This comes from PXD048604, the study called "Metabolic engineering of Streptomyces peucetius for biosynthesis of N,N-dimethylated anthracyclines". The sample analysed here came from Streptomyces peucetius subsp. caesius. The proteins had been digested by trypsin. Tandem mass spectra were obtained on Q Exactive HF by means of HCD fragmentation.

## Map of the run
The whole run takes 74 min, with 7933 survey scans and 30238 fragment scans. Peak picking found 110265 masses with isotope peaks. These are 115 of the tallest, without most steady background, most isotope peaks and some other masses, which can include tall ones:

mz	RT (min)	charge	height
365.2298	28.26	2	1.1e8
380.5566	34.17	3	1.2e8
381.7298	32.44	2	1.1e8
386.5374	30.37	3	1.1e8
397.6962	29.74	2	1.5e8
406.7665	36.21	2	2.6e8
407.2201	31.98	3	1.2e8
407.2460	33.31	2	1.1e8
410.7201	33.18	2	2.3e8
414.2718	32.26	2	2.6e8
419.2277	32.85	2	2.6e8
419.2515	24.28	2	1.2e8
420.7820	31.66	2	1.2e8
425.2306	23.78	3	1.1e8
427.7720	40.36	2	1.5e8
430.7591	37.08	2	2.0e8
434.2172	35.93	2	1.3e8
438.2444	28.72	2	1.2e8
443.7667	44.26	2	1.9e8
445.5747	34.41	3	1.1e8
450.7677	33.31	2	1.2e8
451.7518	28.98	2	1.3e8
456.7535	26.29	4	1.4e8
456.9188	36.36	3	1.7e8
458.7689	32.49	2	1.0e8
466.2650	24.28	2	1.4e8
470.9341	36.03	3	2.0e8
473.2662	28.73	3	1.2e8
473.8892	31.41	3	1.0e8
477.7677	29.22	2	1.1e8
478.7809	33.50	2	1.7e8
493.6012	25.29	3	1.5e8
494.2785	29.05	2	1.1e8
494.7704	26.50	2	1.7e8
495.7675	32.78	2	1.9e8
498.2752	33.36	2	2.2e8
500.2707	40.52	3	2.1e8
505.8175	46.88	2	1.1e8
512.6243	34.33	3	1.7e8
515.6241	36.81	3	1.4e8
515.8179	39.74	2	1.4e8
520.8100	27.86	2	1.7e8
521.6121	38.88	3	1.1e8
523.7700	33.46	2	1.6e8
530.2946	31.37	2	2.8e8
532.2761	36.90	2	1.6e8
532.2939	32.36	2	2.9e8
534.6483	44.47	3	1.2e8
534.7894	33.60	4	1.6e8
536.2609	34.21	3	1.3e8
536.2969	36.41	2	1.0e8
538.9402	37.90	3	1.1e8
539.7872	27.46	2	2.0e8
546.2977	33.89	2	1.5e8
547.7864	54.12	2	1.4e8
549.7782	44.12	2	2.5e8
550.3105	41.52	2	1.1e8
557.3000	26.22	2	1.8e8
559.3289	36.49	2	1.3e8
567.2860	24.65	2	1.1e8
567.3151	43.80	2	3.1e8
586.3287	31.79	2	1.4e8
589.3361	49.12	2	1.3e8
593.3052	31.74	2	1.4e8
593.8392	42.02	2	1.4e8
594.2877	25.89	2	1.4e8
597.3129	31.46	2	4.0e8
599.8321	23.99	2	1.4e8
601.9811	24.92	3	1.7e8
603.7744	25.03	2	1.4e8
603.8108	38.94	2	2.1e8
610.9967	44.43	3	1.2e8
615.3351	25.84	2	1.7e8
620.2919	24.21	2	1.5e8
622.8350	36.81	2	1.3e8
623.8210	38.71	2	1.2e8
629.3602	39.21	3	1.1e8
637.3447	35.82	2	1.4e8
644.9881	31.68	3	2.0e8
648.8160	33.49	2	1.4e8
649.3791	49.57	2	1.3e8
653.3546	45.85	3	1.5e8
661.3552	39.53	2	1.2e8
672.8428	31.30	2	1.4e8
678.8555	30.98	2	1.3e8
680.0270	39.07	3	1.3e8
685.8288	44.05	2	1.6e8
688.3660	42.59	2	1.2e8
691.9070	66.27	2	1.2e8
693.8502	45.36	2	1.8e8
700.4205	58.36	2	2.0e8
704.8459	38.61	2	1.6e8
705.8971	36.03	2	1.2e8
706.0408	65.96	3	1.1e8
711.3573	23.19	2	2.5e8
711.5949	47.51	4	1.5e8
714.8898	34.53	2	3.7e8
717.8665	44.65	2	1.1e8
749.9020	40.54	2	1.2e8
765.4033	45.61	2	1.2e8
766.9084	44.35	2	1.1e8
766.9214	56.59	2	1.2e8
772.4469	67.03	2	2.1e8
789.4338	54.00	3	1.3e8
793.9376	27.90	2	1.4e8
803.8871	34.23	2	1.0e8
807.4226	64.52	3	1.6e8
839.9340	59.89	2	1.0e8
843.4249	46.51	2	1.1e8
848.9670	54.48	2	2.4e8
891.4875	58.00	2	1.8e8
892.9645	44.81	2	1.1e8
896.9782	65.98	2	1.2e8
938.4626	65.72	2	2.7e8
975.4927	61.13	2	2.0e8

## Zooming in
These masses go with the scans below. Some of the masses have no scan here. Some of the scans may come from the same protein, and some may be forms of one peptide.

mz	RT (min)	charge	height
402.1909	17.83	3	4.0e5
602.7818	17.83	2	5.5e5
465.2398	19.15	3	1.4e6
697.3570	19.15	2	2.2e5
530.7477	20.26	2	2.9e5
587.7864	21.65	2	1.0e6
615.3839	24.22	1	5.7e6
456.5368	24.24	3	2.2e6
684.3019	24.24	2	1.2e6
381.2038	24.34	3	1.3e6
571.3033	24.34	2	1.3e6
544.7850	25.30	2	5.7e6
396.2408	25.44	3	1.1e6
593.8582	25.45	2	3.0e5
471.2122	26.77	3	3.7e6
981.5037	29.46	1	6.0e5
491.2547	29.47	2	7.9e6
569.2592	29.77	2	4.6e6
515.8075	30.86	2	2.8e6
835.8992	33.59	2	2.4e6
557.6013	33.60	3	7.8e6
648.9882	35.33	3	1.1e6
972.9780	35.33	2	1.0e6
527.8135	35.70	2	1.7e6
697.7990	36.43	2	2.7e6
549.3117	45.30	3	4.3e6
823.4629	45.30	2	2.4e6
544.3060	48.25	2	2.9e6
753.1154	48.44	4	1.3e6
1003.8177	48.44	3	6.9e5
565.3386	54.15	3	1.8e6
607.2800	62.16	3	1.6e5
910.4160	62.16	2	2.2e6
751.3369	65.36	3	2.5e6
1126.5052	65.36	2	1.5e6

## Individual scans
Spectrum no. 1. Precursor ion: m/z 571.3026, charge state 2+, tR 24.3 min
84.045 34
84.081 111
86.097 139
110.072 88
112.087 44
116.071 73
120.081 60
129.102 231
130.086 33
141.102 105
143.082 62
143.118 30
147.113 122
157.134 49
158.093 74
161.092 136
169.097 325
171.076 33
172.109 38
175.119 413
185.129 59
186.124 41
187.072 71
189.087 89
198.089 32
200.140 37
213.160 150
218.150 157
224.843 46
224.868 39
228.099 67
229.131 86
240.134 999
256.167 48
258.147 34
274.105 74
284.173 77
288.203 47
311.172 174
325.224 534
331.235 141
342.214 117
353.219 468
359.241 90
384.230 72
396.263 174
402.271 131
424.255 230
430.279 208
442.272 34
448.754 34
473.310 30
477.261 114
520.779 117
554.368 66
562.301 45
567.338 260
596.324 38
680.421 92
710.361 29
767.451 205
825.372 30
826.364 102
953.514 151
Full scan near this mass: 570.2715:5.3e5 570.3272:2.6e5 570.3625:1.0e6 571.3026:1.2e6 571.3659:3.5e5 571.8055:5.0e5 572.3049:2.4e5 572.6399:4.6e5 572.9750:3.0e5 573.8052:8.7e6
Ion assignments:
y1+	175.119
y2+	288.203
y3+	359.241
y4+	430.279
y5+	567.338
y5++	284.173
y6+	680.421
y7+	767.451
y7++	384.230
y8++	448.754
y9+	953.514
y9++	477.261
y10++	520.779
b2+	189.087
y1-NH3+	158.093
y3-NH3+	342.214
b2-H2O+	171.076
b3-H2O+	228.099
a2+	161.092
prec-H2O++	562.301
AAL internal	256.167
SGE internal	274.105
Imm-E-H2O	84.045
Imm-L/I	86.097
Imm-H	110.072
Imm-R-NH3	112.087
Interpretation: TSGESLHAALR (prob. 99%)

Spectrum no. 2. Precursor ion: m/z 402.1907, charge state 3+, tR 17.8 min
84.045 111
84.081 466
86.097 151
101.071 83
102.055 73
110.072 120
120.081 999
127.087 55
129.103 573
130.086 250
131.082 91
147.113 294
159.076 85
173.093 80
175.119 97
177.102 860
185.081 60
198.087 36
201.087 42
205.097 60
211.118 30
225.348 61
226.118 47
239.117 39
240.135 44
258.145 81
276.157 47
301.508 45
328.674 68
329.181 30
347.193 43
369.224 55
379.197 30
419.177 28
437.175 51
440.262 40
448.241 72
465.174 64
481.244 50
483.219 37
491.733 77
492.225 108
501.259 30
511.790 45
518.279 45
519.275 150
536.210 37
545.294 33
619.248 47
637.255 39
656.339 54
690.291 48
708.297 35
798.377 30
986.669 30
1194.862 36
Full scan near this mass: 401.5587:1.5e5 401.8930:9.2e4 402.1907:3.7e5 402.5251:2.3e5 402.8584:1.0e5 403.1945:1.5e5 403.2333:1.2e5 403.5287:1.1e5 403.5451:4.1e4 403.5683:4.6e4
Ion assignments:
y1+	147.113
y2+	276.157
y3+	347.193
y4+	448.241
y5+	519.275
y6+	656.339
y6++	328.674
y7++	379.197
b2+	205.097
y1-H2O+	129.103
y1-NH3+	130.086
y2-H2O+	258.145
y3-H2O+	329.181
y5-H2O+	501.259
y9-H2O++	491.733
y9-NH3++	492.225
a2+	177.102
AT internal	173.093
AE internal	201.087
TH-CO internal	211.118
TH internal	239.117
Imm-E-H2O	84.045
Imm-K-NH3	84.081
Imm-Q	101.071
Imm-E	102.055
Imm-H	110.072
Imm-F	120.081
Interpretation: GFQDTHATAEK (prob. 99%)
From: Arginine biosynthesis bifunctional protein ArgJ (argJ, A0ABY6I592)

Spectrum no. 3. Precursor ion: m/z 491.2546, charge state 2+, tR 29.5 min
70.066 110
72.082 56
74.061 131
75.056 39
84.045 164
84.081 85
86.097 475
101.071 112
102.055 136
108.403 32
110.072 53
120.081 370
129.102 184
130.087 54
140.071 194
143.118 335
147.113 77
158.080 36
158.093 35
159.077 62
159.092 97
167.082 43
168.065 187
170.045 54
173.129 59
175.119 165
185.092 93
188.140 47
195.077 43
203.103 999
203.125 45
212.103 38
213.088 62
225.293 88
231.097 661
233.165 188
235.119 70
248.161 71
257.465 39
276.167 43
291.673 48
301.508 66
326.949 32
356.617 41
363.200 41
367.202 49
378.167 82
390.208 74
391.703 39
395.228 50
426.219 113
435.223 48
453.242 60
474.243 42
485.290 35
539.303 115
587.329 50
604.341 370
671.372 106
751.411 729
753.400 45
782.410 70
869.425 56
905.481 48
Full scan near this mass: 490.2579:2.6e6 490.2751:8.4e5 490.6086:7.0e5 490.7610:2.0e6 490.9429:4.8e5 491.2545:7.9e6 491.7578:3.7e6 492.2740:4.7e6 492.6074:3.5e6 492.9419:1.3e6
Ion assignments:
y1+	175.119
y2+	276.167
y3+	390.208
y5+	604.341
y6+	751.411
b2+	231.097
b3+	378.167
y1-NH3+	158.093
y6-H2O++	367.202
b2-H2O+	213.088
a1+	74.061
a2+	203.103
Imm-E-H2O	84.045
Imm-L/I	86.097
Imm-E	102.055
Imm-F	120.081
Interpretation: TEFLTNTR (prob. 99%)
From: Large ribosomal subunit assembly factor BipA (typA, A0ABY6IB10)

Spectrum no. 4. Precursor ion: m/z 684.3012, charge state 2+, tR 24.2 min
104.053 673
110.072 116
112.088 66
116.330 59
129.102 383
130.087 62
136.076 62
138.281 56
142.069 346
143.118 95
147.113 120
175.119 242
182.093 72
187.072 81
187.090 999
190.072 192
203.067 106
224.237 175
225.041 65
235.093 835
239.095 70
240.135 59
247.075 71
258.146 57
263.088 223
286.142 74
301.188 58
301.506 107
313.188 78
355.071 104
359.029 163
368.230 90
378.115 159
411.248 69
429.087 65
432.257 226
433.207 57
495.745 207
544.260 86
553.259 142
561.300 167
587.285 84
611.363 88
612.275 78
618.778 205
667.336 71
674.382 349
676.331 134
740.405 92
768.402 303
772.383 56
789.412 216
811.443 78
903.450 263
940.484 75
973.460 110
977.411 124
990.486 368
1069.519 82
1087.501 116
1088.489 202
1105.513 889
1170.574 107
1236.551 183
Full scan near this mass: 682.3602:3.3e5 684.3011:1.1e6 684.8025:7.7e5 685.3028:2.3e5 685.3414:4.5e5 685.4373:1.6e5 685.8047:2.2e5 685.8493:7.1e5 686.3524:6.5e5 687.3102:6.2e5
Ion assignments:
y1+	147.113
y3+	432.257
y4+	561.300
y5+	674.382
y6+	789.412
y7+	903.450
y8+	990.486
y8++	495.745
y9+	1105.513
y9++	553.259
y10+	1236.551
y10++	618.778
b2+	263.088
b3+	378.115
y1-H2O+	129.102
y1-NH3+	130.087
y2-H2O+	258.146
y6-NH3+	772.383
y8-NH3+	973.460
y9-H2O+	1087.501
y9-NH3+	1088.489
y9-H2O++	544.260
a2+	235.093
DS internal	203.067
MD internal	247.075
Imm-M	104.053
Imm-R-NH3	112.088
Interpretation: MMDSNDLEREK (prob. 99%)
From: Large ribosomal subunit assembly factor BipA (typA, A0ABY6IB10)

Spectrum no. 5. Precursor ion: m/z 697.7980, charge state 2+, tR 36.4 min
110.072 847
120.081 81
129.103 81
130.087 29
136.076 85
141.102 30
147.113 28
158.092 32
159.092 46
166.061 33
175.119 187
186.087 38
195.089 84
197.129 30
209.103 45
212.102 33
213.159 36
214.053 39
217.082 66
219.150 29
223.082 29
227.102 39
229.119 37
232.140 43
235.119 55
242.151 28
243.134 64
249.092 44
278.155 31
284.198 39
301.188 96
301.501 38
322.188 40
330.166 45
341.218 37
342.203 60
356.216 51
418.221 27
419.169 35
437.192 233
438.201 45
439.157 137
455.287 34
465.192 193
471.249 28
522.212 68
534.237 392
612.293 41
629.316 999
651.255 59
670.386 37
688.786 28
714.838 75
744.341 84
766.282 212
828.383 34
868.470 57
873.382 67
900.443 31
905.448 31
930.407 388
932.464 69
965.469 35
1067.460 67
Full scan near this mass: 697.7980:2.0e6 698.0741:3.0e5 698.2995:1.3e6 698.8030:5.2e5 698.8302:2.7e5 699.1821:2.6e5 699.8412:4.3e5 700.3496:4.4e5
Ion assignments:
y1+	175.119
y2+	232.140
y3+	418.221
y5+	629.316
y6+	744.341
y7+	873.382
y7++	437.192
y8+	930.407
y9+	1067.460
y9++	534.237
b4+	465.192
b5+	522.212
b6+	651.255
b7+	766.282
y1-NH3+	158.092
y5-NH3+	612.293
prec-H2O++	688.786
HG internal	195.089
PN internal	212.102
AIH internal	322.188
HGED internal	439.157
Imm-H	110.072
Imm-W	159.092
Interpretation: C[Pyro-carbamidomethyl]AIHGEDPNWGR (prob. 70%); else something else (prob. 30%)
From: Arginine biosynthesis bifunctional protein ArgJ (argJ, A0ABY6I592), if the peptide is right

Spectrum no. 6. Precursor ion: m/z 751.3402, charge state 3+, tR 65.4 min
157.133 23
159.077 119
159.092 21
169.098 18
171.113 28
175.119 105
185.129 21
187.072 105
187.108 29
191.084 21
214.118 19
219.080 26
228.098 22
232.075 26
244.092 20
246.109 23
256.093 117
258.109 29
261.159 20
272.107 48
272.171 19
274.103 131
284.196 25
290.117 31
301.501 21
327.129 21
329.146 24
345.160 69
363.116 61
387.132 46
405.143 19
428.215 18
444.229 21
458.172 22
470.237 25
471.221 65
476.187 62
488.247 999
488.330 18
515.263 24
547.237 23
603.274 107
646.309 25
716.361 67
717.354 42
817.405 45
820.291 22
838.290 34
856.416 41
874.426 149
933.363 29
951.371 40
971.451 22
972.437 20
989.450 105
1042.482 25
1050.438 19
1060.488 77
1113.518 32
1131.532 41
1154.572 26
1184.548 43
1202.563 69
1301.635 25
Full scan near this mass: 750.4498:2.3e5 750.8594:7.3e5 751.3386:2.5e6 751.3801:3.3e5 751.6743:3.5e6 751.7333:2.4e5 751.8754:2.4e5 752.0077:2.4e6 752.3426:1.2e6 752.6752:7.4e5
Ion assignments:
y1+	175.119
y4+	488.247
y5+	603.274
y6+	716.361
y7+	817.405
y8+	874.426
y9+	989.450
y10+	1060.488
y11+	1131.532
y12+	1202.563
y13+	1301.635
b2+	187.072
b3+	274.103
b4+	405.143
b5+	476.187
b8+	838.290
b9+	951.371
b10+	1050.438
y4-H2O+	470.237
y4-NH3+	471.221
y8-H2O+	856.416
y9-H2O+	971.451
y9-NH3+	972.437
y10-H2O+	1042.482
y11-H2O+	1113.518
y12-H2O+	1184.548
b3-H2O+	256.093
b4-H2O+	387.132
b5-H2O+	458.172
b9-H2O+	933.363
a2+	159.077
a3+	246.109
AL-CO internal	157.133
VA internal	171.113
AL internal	185.129
SM-CO internal	191.084
AAA internal	214.118
SM internal	219.080
C[Carbamidomethyl]A internal	232.075
ADG internal	244.092
AAD internal	258.109
ASM-H2O internal	272.107
ALV internal	284.196
ASM internal	290.117
AAAD internal	329.146
C[Carbamidomethyl]AL internal	345.160
AMC[Carbamidomethyl] internal	363.116
C[Carbamidomethyl]ALV internal	444.229
Interpretation: DASMAMC[Carbamidomethyl]ALVAAADGTIDPSER (prob. 99%)
From: Tellurite resistance TerB family protein (OGH68_17955, A0ABY6I864)

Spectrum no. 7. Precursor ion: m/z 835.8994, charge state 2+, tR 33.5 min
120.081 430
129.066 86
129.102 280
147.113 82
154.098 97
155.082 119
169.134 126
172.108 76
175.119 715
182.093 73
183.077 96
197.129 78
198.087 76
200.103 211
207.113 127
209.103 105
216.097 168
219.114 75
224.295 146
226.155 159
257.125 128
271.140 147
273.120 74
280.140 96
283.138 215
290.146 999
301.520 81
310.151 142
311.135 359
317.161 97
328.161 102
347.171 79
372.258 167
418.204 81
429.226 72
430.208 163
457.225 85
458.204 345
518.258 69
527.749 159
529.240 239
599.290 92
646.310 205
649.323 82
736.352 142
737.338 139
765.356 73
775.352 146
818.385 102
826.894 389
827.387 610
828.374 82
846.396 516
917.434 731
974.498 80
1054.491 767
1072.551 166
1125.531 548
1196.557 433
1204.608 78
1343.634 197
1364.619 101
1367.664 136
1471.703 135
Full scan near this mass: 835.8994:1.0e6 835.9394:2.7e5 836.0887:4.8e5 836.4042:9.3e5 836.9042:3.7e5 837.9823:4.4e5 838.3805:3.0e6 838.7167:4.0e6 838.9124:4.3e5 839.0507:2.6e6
Ion assignments:
y1+	175.119
y2+	290.146
y4+	518.258
y5+	646.310
y6+	775.352
y7+	846.396
y8+	917.434
y9+	1054.491
y9++	527.749
y10+	1125.531
y11+	1196.557
y12+	1343.634
y14+	1471.703
y14++	736.352
b2+	200.103
b3+	257.125
b4+	328.161
y2-NH3+	273.120
b2-H2O+	182.093
b2-NH3+	183.077
b4-H2O+	310.151
b4-NH3+	311.135
b5-H2O+	457.225
b5-NH3+	458.204
b6-NH3+	529.240
b7-H2O+	599.290
b8-NH3+	737.338
b14-NH3+	1364.619
a2+	172.108
prec-H2O++	826.894
prec-NH3++	827.387
AG internal	129.066
AH internal	209.103
AF internal	219.114
AAH internal	280.140
AGAF internal	347.171
Imm-F	120.081
Interpretation: QAGAFAAHAAEQLDDR (prob. 99%)
From: Large ribosomal subunit assembly factor BipA (typA, A0ABY6IB10)

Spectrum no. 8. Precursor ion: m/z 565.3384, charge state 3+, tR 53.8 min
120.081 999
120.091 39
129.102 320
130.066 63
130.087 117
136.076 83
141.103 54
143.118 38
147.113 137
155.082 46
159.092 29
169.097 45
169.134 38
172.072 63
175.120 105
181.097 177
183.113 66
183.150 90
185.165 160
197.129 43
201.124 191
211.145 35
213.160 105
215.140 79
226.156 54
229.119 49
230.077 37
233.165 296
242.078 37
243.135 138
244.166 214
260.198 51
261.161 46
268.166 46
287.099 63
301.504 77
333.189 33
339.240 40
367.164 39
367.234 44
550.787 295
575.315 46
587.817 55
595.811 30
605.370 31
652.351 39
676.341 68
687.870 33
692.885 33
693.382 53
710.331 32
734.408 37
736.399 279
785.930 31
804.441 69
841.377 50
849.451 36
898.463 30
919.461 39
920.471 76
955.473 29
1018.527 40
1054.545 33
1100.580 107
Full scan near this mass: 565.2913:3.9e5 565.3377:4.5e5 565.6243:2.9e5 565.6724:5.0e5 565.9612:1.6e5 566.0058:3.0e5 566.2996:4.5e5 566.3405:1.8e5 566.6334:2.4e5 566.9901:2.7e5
Ion assignments: none
Interpretation: unassigned

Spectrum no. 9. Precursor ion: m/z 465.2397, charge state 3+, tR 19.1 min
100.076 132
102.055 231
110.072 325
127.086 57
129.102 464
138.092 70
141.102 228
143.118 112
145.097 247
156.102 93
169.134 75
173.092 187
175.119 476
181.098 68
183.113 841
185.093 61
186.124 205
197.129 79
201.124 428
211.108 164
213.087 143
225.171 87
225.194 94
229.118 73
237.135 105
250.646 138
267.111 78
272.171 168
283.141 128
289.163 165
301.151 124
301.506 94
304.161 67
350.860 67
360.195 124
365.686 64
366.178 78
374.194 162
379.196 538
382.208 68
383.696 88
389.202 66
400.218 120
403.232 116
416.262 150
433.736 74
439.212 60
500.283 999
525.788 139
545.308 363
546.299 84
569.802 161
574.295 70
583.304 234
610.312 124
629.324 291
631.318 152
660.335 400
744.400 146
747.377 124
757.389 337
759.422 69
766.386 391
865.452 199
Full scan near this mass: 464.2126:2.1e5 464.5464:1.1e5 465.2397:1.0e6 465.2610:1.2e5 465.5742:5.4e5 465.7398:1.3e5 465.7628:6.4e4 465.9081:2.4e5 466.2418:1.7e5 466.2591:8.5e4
Ion assignments:
y1+	175.119
y2+	304.161
y3+	403.232
y4+	500.283
y4++	250.646
y5+	629.324
y6+	766.386
y6++	383.696
y7+	865.452
y9++	525.788
y9+++	350.860
y10++	583.304
y10+++	389.202
b2+	229.118
y10-H2O++	574.295
b2-H2O+	211.108
b7-H2O+	747.377
b7-H2O++	374.194
b8-NH3++	439.212
a1+	102.055
a2+	201.124
PV-CO internal	169.134
GK internal	186.124
PV internal	197.129
VH internal	237.135
HE internal	267.111
DGK internal	301.151
VHE internal	366.178
VDGK internal	400.218
Imm-H	110.072
Interpretation: EVDGKVHEPVER (prob. 99%)
From: Large ribosomal subunit assembly factor BipA (typA, A0ABY6IB10)

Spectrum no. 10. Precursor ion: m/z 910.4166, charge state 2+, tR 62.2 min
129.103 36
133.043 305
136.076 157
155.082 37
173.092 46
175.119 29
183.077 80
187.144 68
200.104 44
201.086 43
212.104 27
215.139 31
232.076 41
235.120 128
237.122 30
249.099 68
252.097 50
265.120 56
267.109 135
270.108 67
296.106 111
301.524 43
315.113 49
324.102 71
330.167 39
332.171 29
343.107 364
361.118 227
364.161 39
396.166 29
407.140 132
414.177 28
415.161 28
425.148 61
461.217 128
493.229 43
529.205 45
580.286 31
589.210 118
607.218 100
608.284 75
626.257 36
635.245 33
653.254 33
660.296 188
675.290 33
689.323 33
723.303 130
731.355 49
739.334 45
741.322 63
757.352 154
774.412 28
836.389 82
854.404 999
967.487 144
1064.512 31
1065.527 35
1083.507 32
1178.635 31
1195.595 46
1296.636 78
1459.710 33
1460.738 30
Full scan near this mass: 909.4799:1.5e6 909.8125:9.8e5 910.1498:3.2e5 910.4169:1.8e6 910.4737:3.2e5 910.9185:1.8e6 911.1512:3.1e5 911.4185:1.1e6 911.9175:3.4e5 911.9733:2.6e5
Ion assignments:
y5+	660.296
y6+	757.352
y7+	854.404
y8+	967.487
y10+	1195.595
y11+	1296.636
y12+	1459.710
b2+	201.086
b3+	361.118
y6-H2O+	739.334
y7-H2O+	836.389
y9-H2O+	1064.512
b2-H2O+	183.077
b3-H2O+	343.107
b5-H2O+	607.218
a2+	173.092
TL-CO internal	187.144
TL internal	215.139
AC[Carbamidomethyl] internal	232.076
PH internal	235.120
YT-CO internal	237.122
HE-H2O internal	249.099
YT internal	265.120
HE internal	267.109
C[Carbamidomethyl]Y-CO internal	296.106
C[Carbamidomethyl]Y internal	324.102
TLD internal	330.167
PPH internal	332.171
PHE internal	364.161
HEF-H2O internal	396.166
C[Carbamidomethyl]YT-H2O internal	407.140
HEF internal	414.177
C[Carbamidomethyl]YT internal	425.148
PPHE internal	461.217
YTLD internal	493.229
HEFD internal	529.205
PPHEF internal	608.284
PHEFD internal	626.257
PPHEFD internal	723.303
Imm-C(cam)	133.043
Imm-Y	136.076
Interpretation: EAC[Carbamidomethyl]YTLDLPPHEFDL (prob. 99%)
From: Tellurite resistance TerB family protein (OGH68_17955, A0ABY6I864)

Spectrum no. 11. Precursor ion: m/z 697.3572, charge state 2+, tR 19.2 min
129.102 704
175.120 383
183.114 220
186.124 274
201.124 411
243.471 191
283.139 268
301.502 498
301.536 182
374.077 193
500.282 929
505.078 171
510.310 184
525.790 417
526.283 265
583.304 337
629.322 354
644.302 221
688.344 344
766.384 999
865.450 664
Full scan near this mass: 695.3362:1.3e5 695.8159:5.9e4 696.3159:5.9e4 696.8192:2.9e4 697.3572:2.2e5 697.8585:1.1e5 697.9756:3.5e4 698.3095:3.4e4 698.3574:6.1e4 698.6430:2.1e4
Same neutral mass as scan 9, in a different charge state and at about the same time. The peaks in common include scan 9's y1+, y4+, y5+, y6+, y7+, y9++ and y10++.
Ion assignments:
y1+	175.120
y4+	500.282
y5+	629.322
y6+	766.384
y7+	865.450
y9++	525.790
y10++	583.304
a2+	201.124
prec-H2O++	688.344
GK internal	186.124
Interpretation: EVDGKVHEPVER (prob. 99%)
From: Large ribosomal subunit assembly factor BipA (typA, A0ABY6IB10)

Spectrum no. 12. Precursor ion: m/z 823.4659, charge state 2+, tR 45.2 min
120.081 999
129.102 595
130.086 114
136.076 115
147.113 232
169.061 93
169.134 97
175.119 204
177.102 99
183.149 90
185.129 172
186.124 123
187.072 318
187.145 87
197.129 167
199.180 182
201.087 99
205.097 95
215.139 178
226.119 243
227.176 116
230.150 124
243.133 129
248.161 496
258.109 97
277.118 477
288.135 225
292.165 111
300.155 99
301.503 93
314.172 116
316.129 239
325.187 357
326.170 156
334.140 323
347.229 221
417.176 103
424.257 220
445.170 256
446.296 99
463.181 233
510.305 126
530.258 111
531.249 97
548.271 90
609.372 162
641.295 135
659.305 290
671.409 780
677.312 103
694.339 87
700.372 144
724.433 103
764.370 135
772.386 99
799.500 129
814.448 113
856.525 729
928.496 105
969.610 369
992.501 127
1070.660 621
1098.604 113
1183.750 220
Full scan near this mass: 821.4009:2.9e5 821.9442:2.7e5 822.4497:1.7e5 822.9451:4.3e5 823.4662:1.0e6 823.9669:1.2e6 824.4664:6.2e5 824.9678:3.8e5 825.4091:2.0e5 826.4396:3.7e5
Ion assignments:
y1+	147.113
y2+	248.161
y3+	347.229
y4+	446.296
y6+	671.409
y7+	799.500
y8+	856.525
y9+	969.610
y10+	1070.660
y11+	1183.750
b2+	187.072
b3+	334.140
b4+	463.181
b6+	677.312
y1-H2O+	129.102
y1-NH3+	130.086
y2-H2O+	230.150
b2-H2O+	169.061
b3-H2O+	316.129
b4-H2O+	445.170
b6-H2O+	659.305
b7-H2O+	772.386
GF-CO internal	177.102
GK internal	186.124
LT-CO internal	187.145
LT-H2O internal	197.129
GF internal	205.097
LT internal	215.139
PQ internal	226.119
EL internal	243.133
FE internal	277.118
PQV internal	325.187
PQVV internal	424.257
Imm-F	120.081
Interpretation: EGFELTIGKPQVVTK (prob. 99%)
From: Large ribosomal subunit assembly factor BipA (typA, A0ABY6IB10)

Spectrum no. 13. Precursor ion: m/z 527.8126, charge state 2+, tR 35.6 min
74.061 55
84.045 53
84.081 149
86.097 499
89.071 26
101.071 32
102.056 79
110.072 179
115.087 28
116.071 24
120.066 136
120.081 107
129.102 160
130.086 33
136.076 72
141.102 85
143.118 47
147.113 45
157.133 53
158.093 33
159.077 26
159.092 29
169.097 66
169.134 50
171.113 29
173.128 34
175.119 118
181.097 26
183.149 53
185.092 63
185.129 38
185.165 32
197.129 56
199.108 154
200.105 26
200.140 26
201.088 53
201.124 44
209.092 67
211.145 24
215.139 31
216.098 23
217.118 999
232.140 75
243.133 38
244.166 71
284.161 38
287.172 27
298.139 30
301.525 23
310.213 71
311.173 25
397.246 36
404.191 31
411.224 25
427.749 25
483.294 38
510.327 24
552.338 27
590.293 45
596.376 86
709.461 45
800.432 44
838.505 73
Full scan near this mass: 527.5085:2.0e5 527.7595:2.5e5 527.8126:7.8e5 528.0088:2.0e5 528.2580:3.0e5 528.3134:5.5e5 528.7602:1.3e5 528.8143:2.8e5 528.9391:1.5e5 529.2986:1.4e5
Ion assignments: none
Interpretation: not identified

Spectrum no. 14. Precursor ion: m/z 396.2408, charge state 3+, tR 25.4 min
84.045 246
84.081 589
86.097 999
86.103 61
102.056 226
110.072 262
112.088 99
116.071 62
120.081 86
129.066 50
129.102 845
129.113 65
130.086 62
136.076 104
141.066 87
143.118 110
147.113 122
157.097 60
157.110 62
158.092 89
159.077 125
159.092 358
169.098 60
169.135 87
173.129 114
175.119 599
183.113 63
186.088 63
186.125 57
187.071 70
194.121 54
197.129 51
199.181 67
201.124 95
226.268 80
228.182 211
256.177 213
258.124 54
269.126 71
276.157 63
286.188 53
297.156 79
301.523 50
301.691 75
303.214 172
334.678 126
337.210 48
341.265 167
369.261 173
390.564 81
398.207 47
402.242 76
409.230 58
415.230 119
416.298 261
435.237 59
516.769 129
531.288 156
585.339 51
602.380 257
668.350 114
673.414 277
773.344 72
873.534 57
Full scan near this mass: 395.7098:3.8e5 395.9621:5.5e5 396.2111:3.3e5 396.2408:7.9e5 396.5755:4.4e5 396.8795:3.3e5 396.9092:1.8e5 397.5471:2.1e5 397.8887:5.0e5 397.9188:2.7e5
Ion assignments:
y1+	175.119
y2+	303.214
y3+	416.298
y4+	602.380
y4++	301.691
y5+	673.414
y5++	337.210
y7+	873.534
b2+	186.125
b4+	415.230
b6+	585.339
y1-H2O+	157.110
y1-NH3+	158.092
b2-NH3+	169.098
b3-NH3+	297.156
b4-NH3+	398.207
a3+	286.188
prec-NH3+++	390.564
Imm-Q-NH3	84.045
Imm-K-NH3	84.081
Imm-L/I	86.097
Imm-R-NH3	112.088
Imm-R	129.113
Imm-W	159.092
Interpretation: KGQTVAWIKR (prob. 99%)
From: Large ribosomal subunit assembly factor BipA (typA, A0ABY6IB10)

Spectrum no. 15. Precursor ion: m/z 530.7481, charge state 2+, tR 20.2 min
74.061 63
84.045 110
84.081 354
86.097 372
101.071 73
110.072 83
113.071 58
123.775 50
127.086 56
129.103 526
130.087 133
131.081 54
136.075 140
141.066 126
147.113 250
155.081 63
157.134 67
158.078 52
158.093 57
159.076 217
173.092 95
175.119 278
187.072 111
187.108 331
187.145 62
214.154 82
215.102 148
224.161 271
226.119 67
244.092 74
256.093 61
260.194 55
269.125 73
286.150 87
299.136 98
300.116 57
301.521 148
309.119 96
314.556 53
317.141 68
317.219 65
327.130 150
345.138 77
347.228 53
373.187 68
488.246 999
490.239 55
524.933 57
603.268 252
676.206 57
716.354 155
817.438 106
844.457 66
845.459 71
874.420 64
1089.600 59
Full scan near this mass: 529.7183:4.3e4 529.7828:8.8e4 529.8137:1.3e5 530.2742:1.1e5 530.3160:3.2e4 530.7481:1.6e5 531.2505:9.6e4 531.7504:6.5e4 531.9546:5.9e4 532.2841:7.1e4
Relative to scan 6, this peptide measures about 1191.52 Da lighter. The peaks in common include scan 6's y1+, y4+, y5+, y6+ and y8+.
Ion assignments:
y1+	175.119
y4+	488.246
y5+	603.268
y6+	716.354
y8+	874.420
b2+	187.072
b3+	244.092
b4+	345.138
y1-NH3+	158.093
y2-H2O+	286.150
y3-H2O+	373.187
b4-H2O+	327.130
a2+	159.076
DPS internal	300.116
Imm-T	74.061
Imm-E-H2O	84.045
Imm-L/I	86.097
Interpretation: ADGTIDPSER (prob. 99%)
From: Tellurite resistance TerB family protein (OGH68_17955, A0ABY6I864)

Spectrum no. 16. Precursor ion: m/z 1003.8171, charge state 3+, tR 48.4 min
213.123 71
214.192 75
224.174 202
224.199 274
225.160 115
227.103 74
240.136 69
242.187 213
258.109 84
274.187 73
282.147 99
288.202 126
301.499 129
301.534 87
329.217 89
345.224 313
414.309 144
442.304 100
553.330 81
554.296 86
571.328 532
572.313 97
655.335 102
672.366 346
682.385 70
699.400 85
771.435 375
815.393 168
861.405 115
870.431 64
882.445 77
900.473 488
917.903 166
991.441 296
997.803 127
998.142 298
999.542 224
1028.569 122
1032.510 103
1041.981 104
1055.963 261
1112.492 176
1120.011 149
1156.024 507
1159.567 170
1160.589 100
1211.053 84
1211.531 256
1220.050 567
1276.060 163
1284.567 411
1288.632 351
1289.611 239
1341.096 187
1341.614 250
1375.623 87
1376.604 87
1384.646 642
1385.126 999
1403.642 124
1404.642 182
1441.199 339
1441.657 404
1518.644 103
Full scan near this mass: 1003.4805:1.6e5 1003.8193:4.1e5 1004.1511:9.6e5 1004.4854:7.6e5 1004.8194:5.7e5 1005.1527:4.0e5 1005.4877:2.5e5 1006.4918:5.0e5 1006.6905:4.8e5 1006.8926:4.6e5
Ion assignments:
y2+	274.187
y3+	345.224
y5+	571.328
y6+	672.366
y7+	771.435
y8+	900.473
y9+	999.542
y10+	1159.567
y11+	1288.632
y12+	1403.642
y13+	1518.644
y15++	917.903
y16++	991.441
y17++	1055.963
y18++	1112.492
y19++	1156.024
y21++	1284.567
y22++	1341.096
y23++	1384.646
y24++	1441.199
b2+	242.187
b3+	329.217
b4+	442.304
b6+	699.400
b9+	1028.569
b14++	861.405
b18++	1120.011
b20++	1220.050
y5-NH3+	554.296
y6-NH3+	655.335
y21-NH3++	1276.060
y23-H2O++	1375.623
b2-H2O+	224.174
b2-NH3+	225.160
b5-H2O+	553.330
b6-NH3+	682.385
b20-H2O++	1211.053
b20-NH3++	1211.531
a2+	214.192
a4+	414.309
prec-H2O+++	997.803
prec-NH3+++	998.142
PE internal	227.103
EQ internal	258.109
y12+ isotope	1404.642
Interpretation: KLSLEQSLEFC[Carbamidomethyl]RDDEC[Carbamidomethyl]VEVTPEAVR (prob. 99%)
From: Large ribosomal subunit assembly factor BipA (typA, A0ABY6IB10)

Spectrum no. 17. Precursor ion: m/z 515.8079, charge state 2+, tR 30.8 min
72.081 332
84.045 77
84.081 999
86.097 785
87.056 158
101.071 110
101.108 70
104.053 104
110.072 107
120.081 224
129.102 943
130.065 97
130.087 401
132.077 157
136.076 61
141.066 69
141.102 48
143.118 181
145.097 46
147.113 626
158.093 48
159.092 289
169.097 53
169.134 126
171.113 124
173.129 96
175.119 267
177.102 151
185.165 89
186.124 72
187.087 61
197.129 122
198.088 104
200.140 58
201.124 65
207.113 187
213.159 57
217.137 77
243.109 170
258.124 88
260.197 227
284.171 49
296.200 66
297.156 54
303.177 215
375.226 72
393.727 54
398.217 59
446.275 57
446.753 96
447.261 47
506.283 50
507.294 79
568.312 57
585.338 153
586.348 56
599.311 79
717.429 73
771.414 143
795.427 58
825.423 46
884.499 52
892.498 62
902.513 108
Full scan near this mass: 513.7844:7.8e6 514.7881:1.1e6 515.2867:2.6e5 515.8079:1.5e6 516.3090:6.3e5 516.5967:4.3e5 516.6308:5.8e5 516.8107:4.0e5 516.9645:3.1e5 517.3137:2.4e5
Compared with scan 14, this peptide measures about 156.10 Da lighter. The peaks in common include that scan's b2+ and b6+. Moved by the same mass: that scan's y2+ to 147.113 (y1+ here), y3+ to 260.197 (y2+ here), y4+ to 446.275 (y3+ here), y7+ to 717.429 (y6+ here).
Ion assignments:
y1+	147.113
y2+	260.197
y3+	446.275
y6+	717.429
y8+	902.513
b2+	186.124
b6+	585.338
b7+	771.414
b8+	884.499
y1-H2O+	129.102
y1-NH3+	130.087
b2-NH3+	169.097
b3-NH3+	297.156
b6-NH3+	568.312
a1+	101.108
prec-NH3++	507.294
Imm-V	72.081
Imm-Q-NH3	84.045
Imm-K-NH3	84.081
Imm-L/I	86.097
Imm-Q	101.071
Imm-W	159.092
Interpretation: KGQTVAWIK (prob. 99%)
From: Large ribosomal subunit assembly factor BipA (typA, A0ABY6IB10)

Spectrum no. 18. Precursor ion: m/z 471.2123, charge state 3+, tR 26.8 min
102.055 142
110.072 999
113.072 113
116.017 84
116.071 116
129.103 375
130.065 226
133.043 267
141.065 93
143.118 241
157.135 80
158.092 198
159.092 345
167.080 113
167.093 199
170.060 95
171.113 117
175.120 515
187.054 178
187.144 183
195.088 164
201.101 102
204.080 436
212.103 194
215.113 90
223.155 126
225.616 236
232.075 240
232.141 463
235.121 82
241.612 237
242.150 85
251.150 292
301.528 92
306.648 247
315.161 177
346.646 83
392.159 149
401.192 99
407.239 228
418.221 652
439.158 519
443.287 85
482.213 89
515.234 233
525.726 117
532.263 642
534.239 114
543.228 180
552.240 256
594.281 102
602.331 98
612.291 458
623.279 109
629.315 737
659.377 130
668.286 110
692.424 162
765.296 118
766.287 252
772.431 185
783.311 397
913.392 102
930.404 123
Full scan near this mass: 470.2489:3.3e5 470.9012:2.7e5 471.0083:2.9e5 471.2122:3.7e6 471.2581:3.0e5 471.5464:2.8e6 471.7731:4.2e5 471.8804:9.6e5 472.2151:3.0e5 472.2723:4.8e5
Ion assignments:
y1+	175.120
y2+	232.141
y3+	418.221
y4+	532.263
y5+	629.315
y5++	315.161
y8+	930.404
y9++	534.239
b2+	232.075
b4+	482.213
b4++	241.612
b6+	668.286
b7+	783.311
b7++	392.159
y1-NH3+	158.092
y2-NH3+	215.113
y3-NH3+	401.192
y3-NH3++	201.101
y4-NH3+	515.234
y5-NH3+	612.291
y5-NH3++	306.648
y8-NH3+	913.392
y9-NH3++	525.726
b7-H2O+	765.296
a1+	133.043
a2+	204.080
HG-CO internal	167.093
HG internal	195.088
PN internal	212.103
IH-CO internal	223.155
IH internal	251.150
HGED internal	439.158
Imm-E	102.055
Imm-H	110.072
Imm-W	159.092
Interpretation: C[Carbamidomethyl]AIHGEDPNWGR (prob. 98%)
From: Arginine biosynthesis bifunctional protein ArgJ (argJ, A0ABY6I592)

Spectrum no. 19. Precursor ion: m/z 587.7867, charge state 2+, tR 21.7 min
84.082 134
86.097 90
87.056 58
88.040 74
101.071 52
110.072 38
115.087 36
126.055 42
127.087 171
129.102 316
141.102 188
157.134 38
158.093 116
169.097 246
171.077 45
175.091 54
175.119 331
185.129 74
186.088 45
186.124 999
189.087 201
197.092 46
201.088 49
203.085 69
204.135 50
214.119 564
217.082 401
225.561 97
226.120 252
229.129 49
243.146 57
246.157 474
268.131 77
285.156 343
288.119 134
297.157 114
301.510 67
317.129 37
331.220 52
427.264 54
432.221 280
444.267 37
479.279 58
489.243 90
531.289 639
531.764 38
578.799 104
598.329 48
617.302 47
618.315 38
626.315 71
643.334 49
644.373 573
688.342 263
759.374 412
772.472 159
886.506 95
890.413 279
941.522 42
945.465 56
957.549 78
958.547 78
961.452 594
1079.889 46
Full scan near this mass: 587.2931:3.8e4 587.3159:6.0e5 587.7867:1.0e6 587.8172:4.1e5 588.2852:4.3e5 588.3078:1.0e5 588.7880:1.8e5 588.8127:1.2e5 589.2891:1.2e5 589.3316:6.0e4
Ion assignments:
y1+	175.119
y2+	246.157
y4+	489.243
y5+	617.302
y6+	688.342
y7+	759.374
y8+	890.413
y9+	961.452
b2+	214.119
b3+	285.156
y1-NH3+	158.093
y2-NH3+	229.129
b2-NH3+	197.092
b3-NH3+	268.131
a1+	87.056
a2+	186.124
AM-CO internal	175.091
EA internal	201.088
AM internal	203.085
Imm-Q	101.071
Interpretation: NVAMAAQNEAR (prob. 99%)
Likely interfering peptide: SEANKIVGEAR, 2+, precursor 587.32. Ions: b2+ 217.082, b3+ 288.119, y4+ 432.221, y5+ 531.289, y6+ 644.373, y7+ 772.472, y8+ 886.506, y9+ 957.549

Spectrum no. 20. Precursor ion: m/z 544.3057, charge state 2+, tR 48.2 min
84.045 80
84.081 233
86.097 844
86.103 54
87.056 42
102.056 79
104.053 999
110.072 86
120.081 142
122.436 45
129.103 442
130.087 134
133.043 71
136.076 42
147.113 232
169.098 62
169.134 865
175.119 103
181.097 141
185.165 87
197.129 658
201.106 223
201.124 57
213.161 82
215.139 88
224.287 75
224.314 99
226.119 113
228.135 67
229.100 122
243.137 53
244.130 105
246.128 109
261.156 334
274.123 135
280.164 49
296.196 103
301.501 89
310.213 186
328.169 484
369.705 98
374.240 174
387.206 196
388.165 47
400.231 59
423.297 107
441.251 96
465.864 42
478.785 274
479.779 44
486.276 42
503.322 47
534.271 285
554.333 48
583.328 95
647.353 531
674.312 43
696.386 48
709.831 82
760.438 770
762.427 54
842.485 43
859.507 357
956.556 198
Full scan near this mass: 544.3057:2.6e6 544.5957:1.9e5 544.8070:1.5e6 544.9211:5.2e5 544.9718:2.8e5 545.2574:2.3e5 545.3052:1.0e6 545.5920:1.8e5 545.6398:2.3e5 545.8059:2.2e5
Ion assignments:
y1+	147.113
y2+	261.156
y3+	374.240
y4+	534.271
y5+	647.353
y6+	760.438
y7+	859.507
y8+	956.556
y8++	478.785
b2+	229.100
b3+	328.169
b4+	441.251
b5+	554.333
y1-H2O+	129.103
y1-NH3+	130.087
y2-NH3+	244.130
y7-NH3+	842.485
a2+	201.106
PV-CO internal	169.134
VI-CO internal	185.165
PV internal	197.129
VI internal	213.161
IN internal	228.135
LC[Carbamidomethyl]-CO internal	246.128
LC[Carbamidomethyl] internal	274.123
PVI internal	310.213
ILC[Carbamidomethyl] internal	387.206
C[Carbamidomethyl]IN internal	388.165
PVIL internal	423.297
VILC[Carbamidomethyl] internal	486.276
PVILC[Carbamidomethyl] internal	583.328
Imm-K-NH3	84.081
Imm-L/I	86.097
Imm-N	87.056
Imm-M	104.053
Imm-C(cam)	133.043
Interpretation: MPVILC[Carbamidomethyl]INK (prob. 99%)
From: Large ribosomal subunit assembly factor BipA (typA, A0ABY6IB10)

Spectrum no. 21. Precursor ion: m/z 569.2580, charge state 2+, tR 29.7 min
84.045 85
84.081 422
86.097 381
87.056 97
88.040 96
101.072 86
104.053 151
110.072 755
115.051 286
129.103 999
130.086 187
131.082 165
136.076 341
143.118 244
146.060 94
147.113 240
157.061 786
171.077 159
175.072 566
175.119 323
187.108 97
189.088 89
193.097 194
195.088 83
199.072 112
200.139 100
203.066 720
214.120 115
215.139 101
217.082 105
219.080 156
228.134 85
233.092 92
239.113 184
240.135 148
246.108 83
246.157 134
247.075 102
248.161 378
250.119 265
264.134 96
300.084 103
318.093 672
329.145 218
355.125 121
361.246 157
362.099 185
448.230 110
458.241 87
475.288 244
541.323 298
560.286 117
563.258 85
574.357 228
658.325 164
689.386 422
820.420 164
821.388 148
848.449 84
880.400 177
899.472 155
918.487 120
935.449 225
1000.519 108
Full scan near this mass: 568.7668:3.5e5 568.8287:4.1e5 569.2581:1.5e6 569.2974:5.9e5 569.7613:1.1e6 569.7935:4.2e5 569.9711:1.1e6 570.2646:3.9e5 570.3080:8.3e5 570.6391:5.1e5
Ion assignments:
y1+	147.113
y2+	248.161
y3+	361.246
y4+	475.288
y5+	574.357
y6+	689.386
y7+	820.420
y8+	935.449
b2+	203.066
b3+	318.093
y1-H2O+	129.103
y1-NH3+	130.086
b3-H2O+	300.084
a2+	175.072
DVN internal	329.145
DDM internal	362.099
Imm-K-NH3	84.081
Imm-L/I	86.097
Imm-N	87.056
Imm-D	88.040
Imm-M	104.053
Interpretation: SDDMDVNITK (prob. 99%)
From: Large ribosomal subunit assembly factor BipA (typA, A0ABY6IB10)

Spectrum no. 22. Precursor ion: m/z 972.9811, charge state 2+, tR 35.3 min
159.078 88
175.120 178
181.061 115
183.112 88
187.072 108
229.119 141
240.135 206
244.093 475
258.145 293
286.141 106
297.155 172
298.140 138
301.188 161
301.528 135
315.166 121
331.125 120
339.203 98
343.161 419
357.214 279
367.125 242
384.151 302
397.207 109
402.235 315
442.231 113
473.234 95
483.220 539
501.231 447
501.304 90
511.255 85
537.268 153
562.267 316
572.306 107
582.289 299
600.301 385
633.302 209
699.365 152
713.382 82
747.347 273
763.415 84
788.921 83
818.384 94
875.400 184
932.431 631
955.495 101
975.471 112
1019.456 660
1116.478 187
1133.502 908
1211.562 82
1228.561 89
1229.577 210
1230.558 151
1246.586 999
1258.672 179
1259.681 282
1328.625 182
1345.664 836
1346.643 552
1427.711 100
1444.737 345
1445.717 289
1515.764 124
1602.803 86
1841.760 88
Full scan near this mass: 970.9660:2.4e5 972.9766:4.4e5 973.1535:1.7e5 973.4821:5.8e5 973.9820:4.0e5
Ion assignments:
y3+	301.188
y4+	402.235
y5+	562.267
y6+	633.302
y7+	747.347
y8+	818.384
y9+	875.400
y10+	932.431
y11+	1019.456
y12+	1133.502
y13+	1246.586
y14+	1345.664
y16+	1515.764
y17+	1602.803
b3+	244.093
b4+	343.161
b6+	501.231
b7+	600.301
b8+	699.365
y12-NH3+	1116.478
y14-NH3+	1328.625
b6-H2O+	483.220
b7-H2O+	582.289
a4+	315.166
a6+	473.234
a7+	572.306
SA internal	159.078
GE internal	187.072
EV internal	229.119
VSA-H2O internal	240.135
VSA internal	258.145
GEV internal	286.141
VSAV internal	357.214
Interpretation: GGEVSAVVLNSGGANAC[Carbamidomethyl]TGPK (prob. 99%)
From: Arginine biosynthesis bifunctional protein ArgJ (argJ, A0ABY6I592)

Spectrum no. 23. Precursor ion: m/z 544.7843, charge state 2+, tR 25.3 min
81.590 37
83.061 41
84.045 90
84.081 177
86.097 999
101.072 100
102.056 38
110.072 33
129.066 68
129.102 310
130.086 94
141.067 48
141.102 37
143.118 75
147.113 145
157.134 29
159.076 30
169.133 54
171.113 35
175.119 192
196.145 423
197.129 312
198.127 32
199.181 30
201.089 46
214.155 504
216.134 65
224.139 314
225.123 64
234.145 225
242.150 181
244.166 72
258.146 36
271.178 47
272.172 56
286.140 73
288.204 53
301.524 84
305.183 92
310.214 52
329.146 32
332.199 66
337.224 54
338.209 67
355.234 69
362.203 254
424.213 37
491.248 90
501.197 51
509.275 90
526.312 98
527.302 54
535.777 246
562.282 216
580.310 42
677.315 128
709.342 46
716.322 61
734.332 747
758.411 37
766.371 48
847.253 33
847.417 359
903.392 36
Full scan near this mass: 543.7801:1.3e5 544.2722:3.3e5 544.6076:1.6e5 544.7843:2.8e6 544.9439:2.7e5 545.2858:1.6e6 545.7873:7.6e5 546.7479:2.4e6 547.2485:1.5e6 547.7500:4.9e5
Ion assignments:
y1+	147.113
y2+	234.145
y3+	305.183
y4+	362.203
y5+	491.248
y6+	562.282
y7+	677.315
y8+	734.332
y9+	847.417
y9++	424.213
b2+	242.150
b3+	355.234
y1-H2O+	129.102
y1-NH3+	130.086
y2-H2O+	216.134
y8-H2O+	716.322
b2-H2O+	224.139
b2-NH3+	225.123
b3-H2O+	337.224
b3-NH3+	338.209
b5-H2O+	509.275
b6-H2O+	580.310
b8-H2O+	766.371
a1+	101.072
a2+	214.155
prec-H2O++	535.777
GA internal	129.066
AS-H2O internal	141.067
IG-CO internal	143.118
AS internal	159.076
IG internal	171.113
AE internal	201.089
IGD internal	286.140
AEGA internal	329.146
Imm-E-H2O	84.045
Imm-K-NH3	84.081
Imm-L/I	86.097
Imm-E	102.056
Interpretation: QLIGDAEGASK (prob. 99%)
From: Arginine biosynthesis bifunctional protein ArgJ (argJ, A0ABY6I592)

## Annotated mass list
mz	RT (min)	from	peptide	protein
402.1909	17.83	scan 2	GFQDTHATAEK	argJ
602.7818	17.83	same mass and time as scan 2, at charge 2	GFQDTHATAEK	argJ
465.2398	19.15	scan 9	EVDGKVHEPVER	typA
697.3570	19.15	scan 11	EVDGKVHEPVER	typA
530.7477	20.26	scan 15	ADGTIDPSER	Tellurite resistance TerB family protein (A0ABY6I864)
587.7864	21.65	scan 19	NVAMAAQNEAR	-
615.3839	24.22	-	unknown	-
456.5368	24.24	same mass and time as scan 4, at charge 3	MMDSNDLEREK	typA
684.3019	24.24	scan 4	MMDSNDLEREK	typA
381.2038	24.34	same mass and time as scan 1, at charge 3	TSGESLHAALR	-
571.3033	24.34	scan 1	TSGESLHAALR	-
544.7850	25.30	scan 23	QLIGDAEGASK	argJ
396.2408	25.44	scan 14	KGQTVAWIKR	typA
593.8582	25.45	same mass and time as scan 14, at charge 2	KGQTVAWIKR	typA
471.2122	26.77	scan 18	C[Carbamidomethyl]AIHGEDPNWGR	argJ
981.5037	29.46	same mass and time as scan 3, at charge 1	TEFLTNTR	typA
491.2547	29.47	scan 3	TEFLTNTR	typA
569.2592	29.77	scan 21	SDDMDVNITK	typA
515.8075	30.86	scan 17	KGQTVAWIK	typA
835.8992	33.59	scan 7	QAGAFAAHAAEQLDDR	typA
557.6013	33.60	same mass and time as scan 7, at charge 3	QAGAFAAHAAEQLDDR	typA
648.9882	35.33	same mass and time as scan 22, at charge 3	GGEVSAVVLNSGGANAC[Carbamidomethyl]TGPK	argJ
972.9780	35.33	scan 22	GGEVSAVVLNSGGANAC[Carbamidomethyl]TGPK	argJ
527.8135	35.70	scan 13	unknown	-
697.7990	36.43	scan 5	C[Pyro-carbamidomethyl]AIHGEDPNWGR (uncertain)	argJ, if the peptide is right
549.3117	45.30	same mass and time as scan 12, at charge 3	EGFELTIGKPQVVTK	typA
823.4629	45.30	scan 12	EGFELTIGKPQVVTK	typA
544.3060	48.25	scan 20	MPVILC[Carbamidomethyl]INK	typA
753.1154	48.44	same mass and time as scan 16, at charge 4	KLSLEQSLEFC[Carbamidomethyl]RDDEC[Carbamidomethyl]VEVTPEAVR	typA
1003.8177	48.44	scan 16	KLSLEQSLEFC[Carbamidomethyl]RDDEC[Carbamidomethyl]VEVTPEAVR	typA
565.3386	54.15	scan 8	unknown	-
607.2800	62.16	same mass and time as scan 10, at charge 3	EAC[Carbamidomethyl]YTLDLPPHEFDL	Tellurite resistance TerB family protein (A0ABY6I864)
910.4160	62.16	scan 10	EAC[Carbamidomethyl]YTLDLPPHEFDL	Tellurite resistance TerB family protein (A0ABY6I864)
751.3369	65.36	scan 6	DASMAMC[Carbamidomethyl]ALVAAADGTIDPSER	Tellurite resistance TerB family protein (A0ABY6I864)
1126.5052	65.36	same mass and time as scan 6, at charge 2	DASMAMC[Carbamidomethyl]ALVAAADGTIDPSER	Tellurite resistance TerB family protein (A0ABY6I864)

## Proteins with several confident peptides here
- Scans 2, 18, 22 and 23: 4 peptides of Arginine biosynthesis bifunctional protein ArgJ (argJ, A0ABY6I592). These scans cover residues 61-92, 253-263 and 293-304 of its 383 residues. Scan 5 may belong here too.
- Scans 3, 4, 7, 9, 11, 12, 14, 16, 17, 20 and 21: 10 peptides of Large ribosomal subunit assembly factor BipA (typA, A0ABY6IB10). These scans cover residues 30-56, 131-139, 249-258, 405-431, 482-489, 558-567 and 590-614 of its 635 residues.
- Scans 6, 10 and 15: 3 peptides of Tellurite resistance TerB family protein (OGH68_17955, A0ABY6I864). These scans cover residues 32-53 and 137-151 of its 151 residues.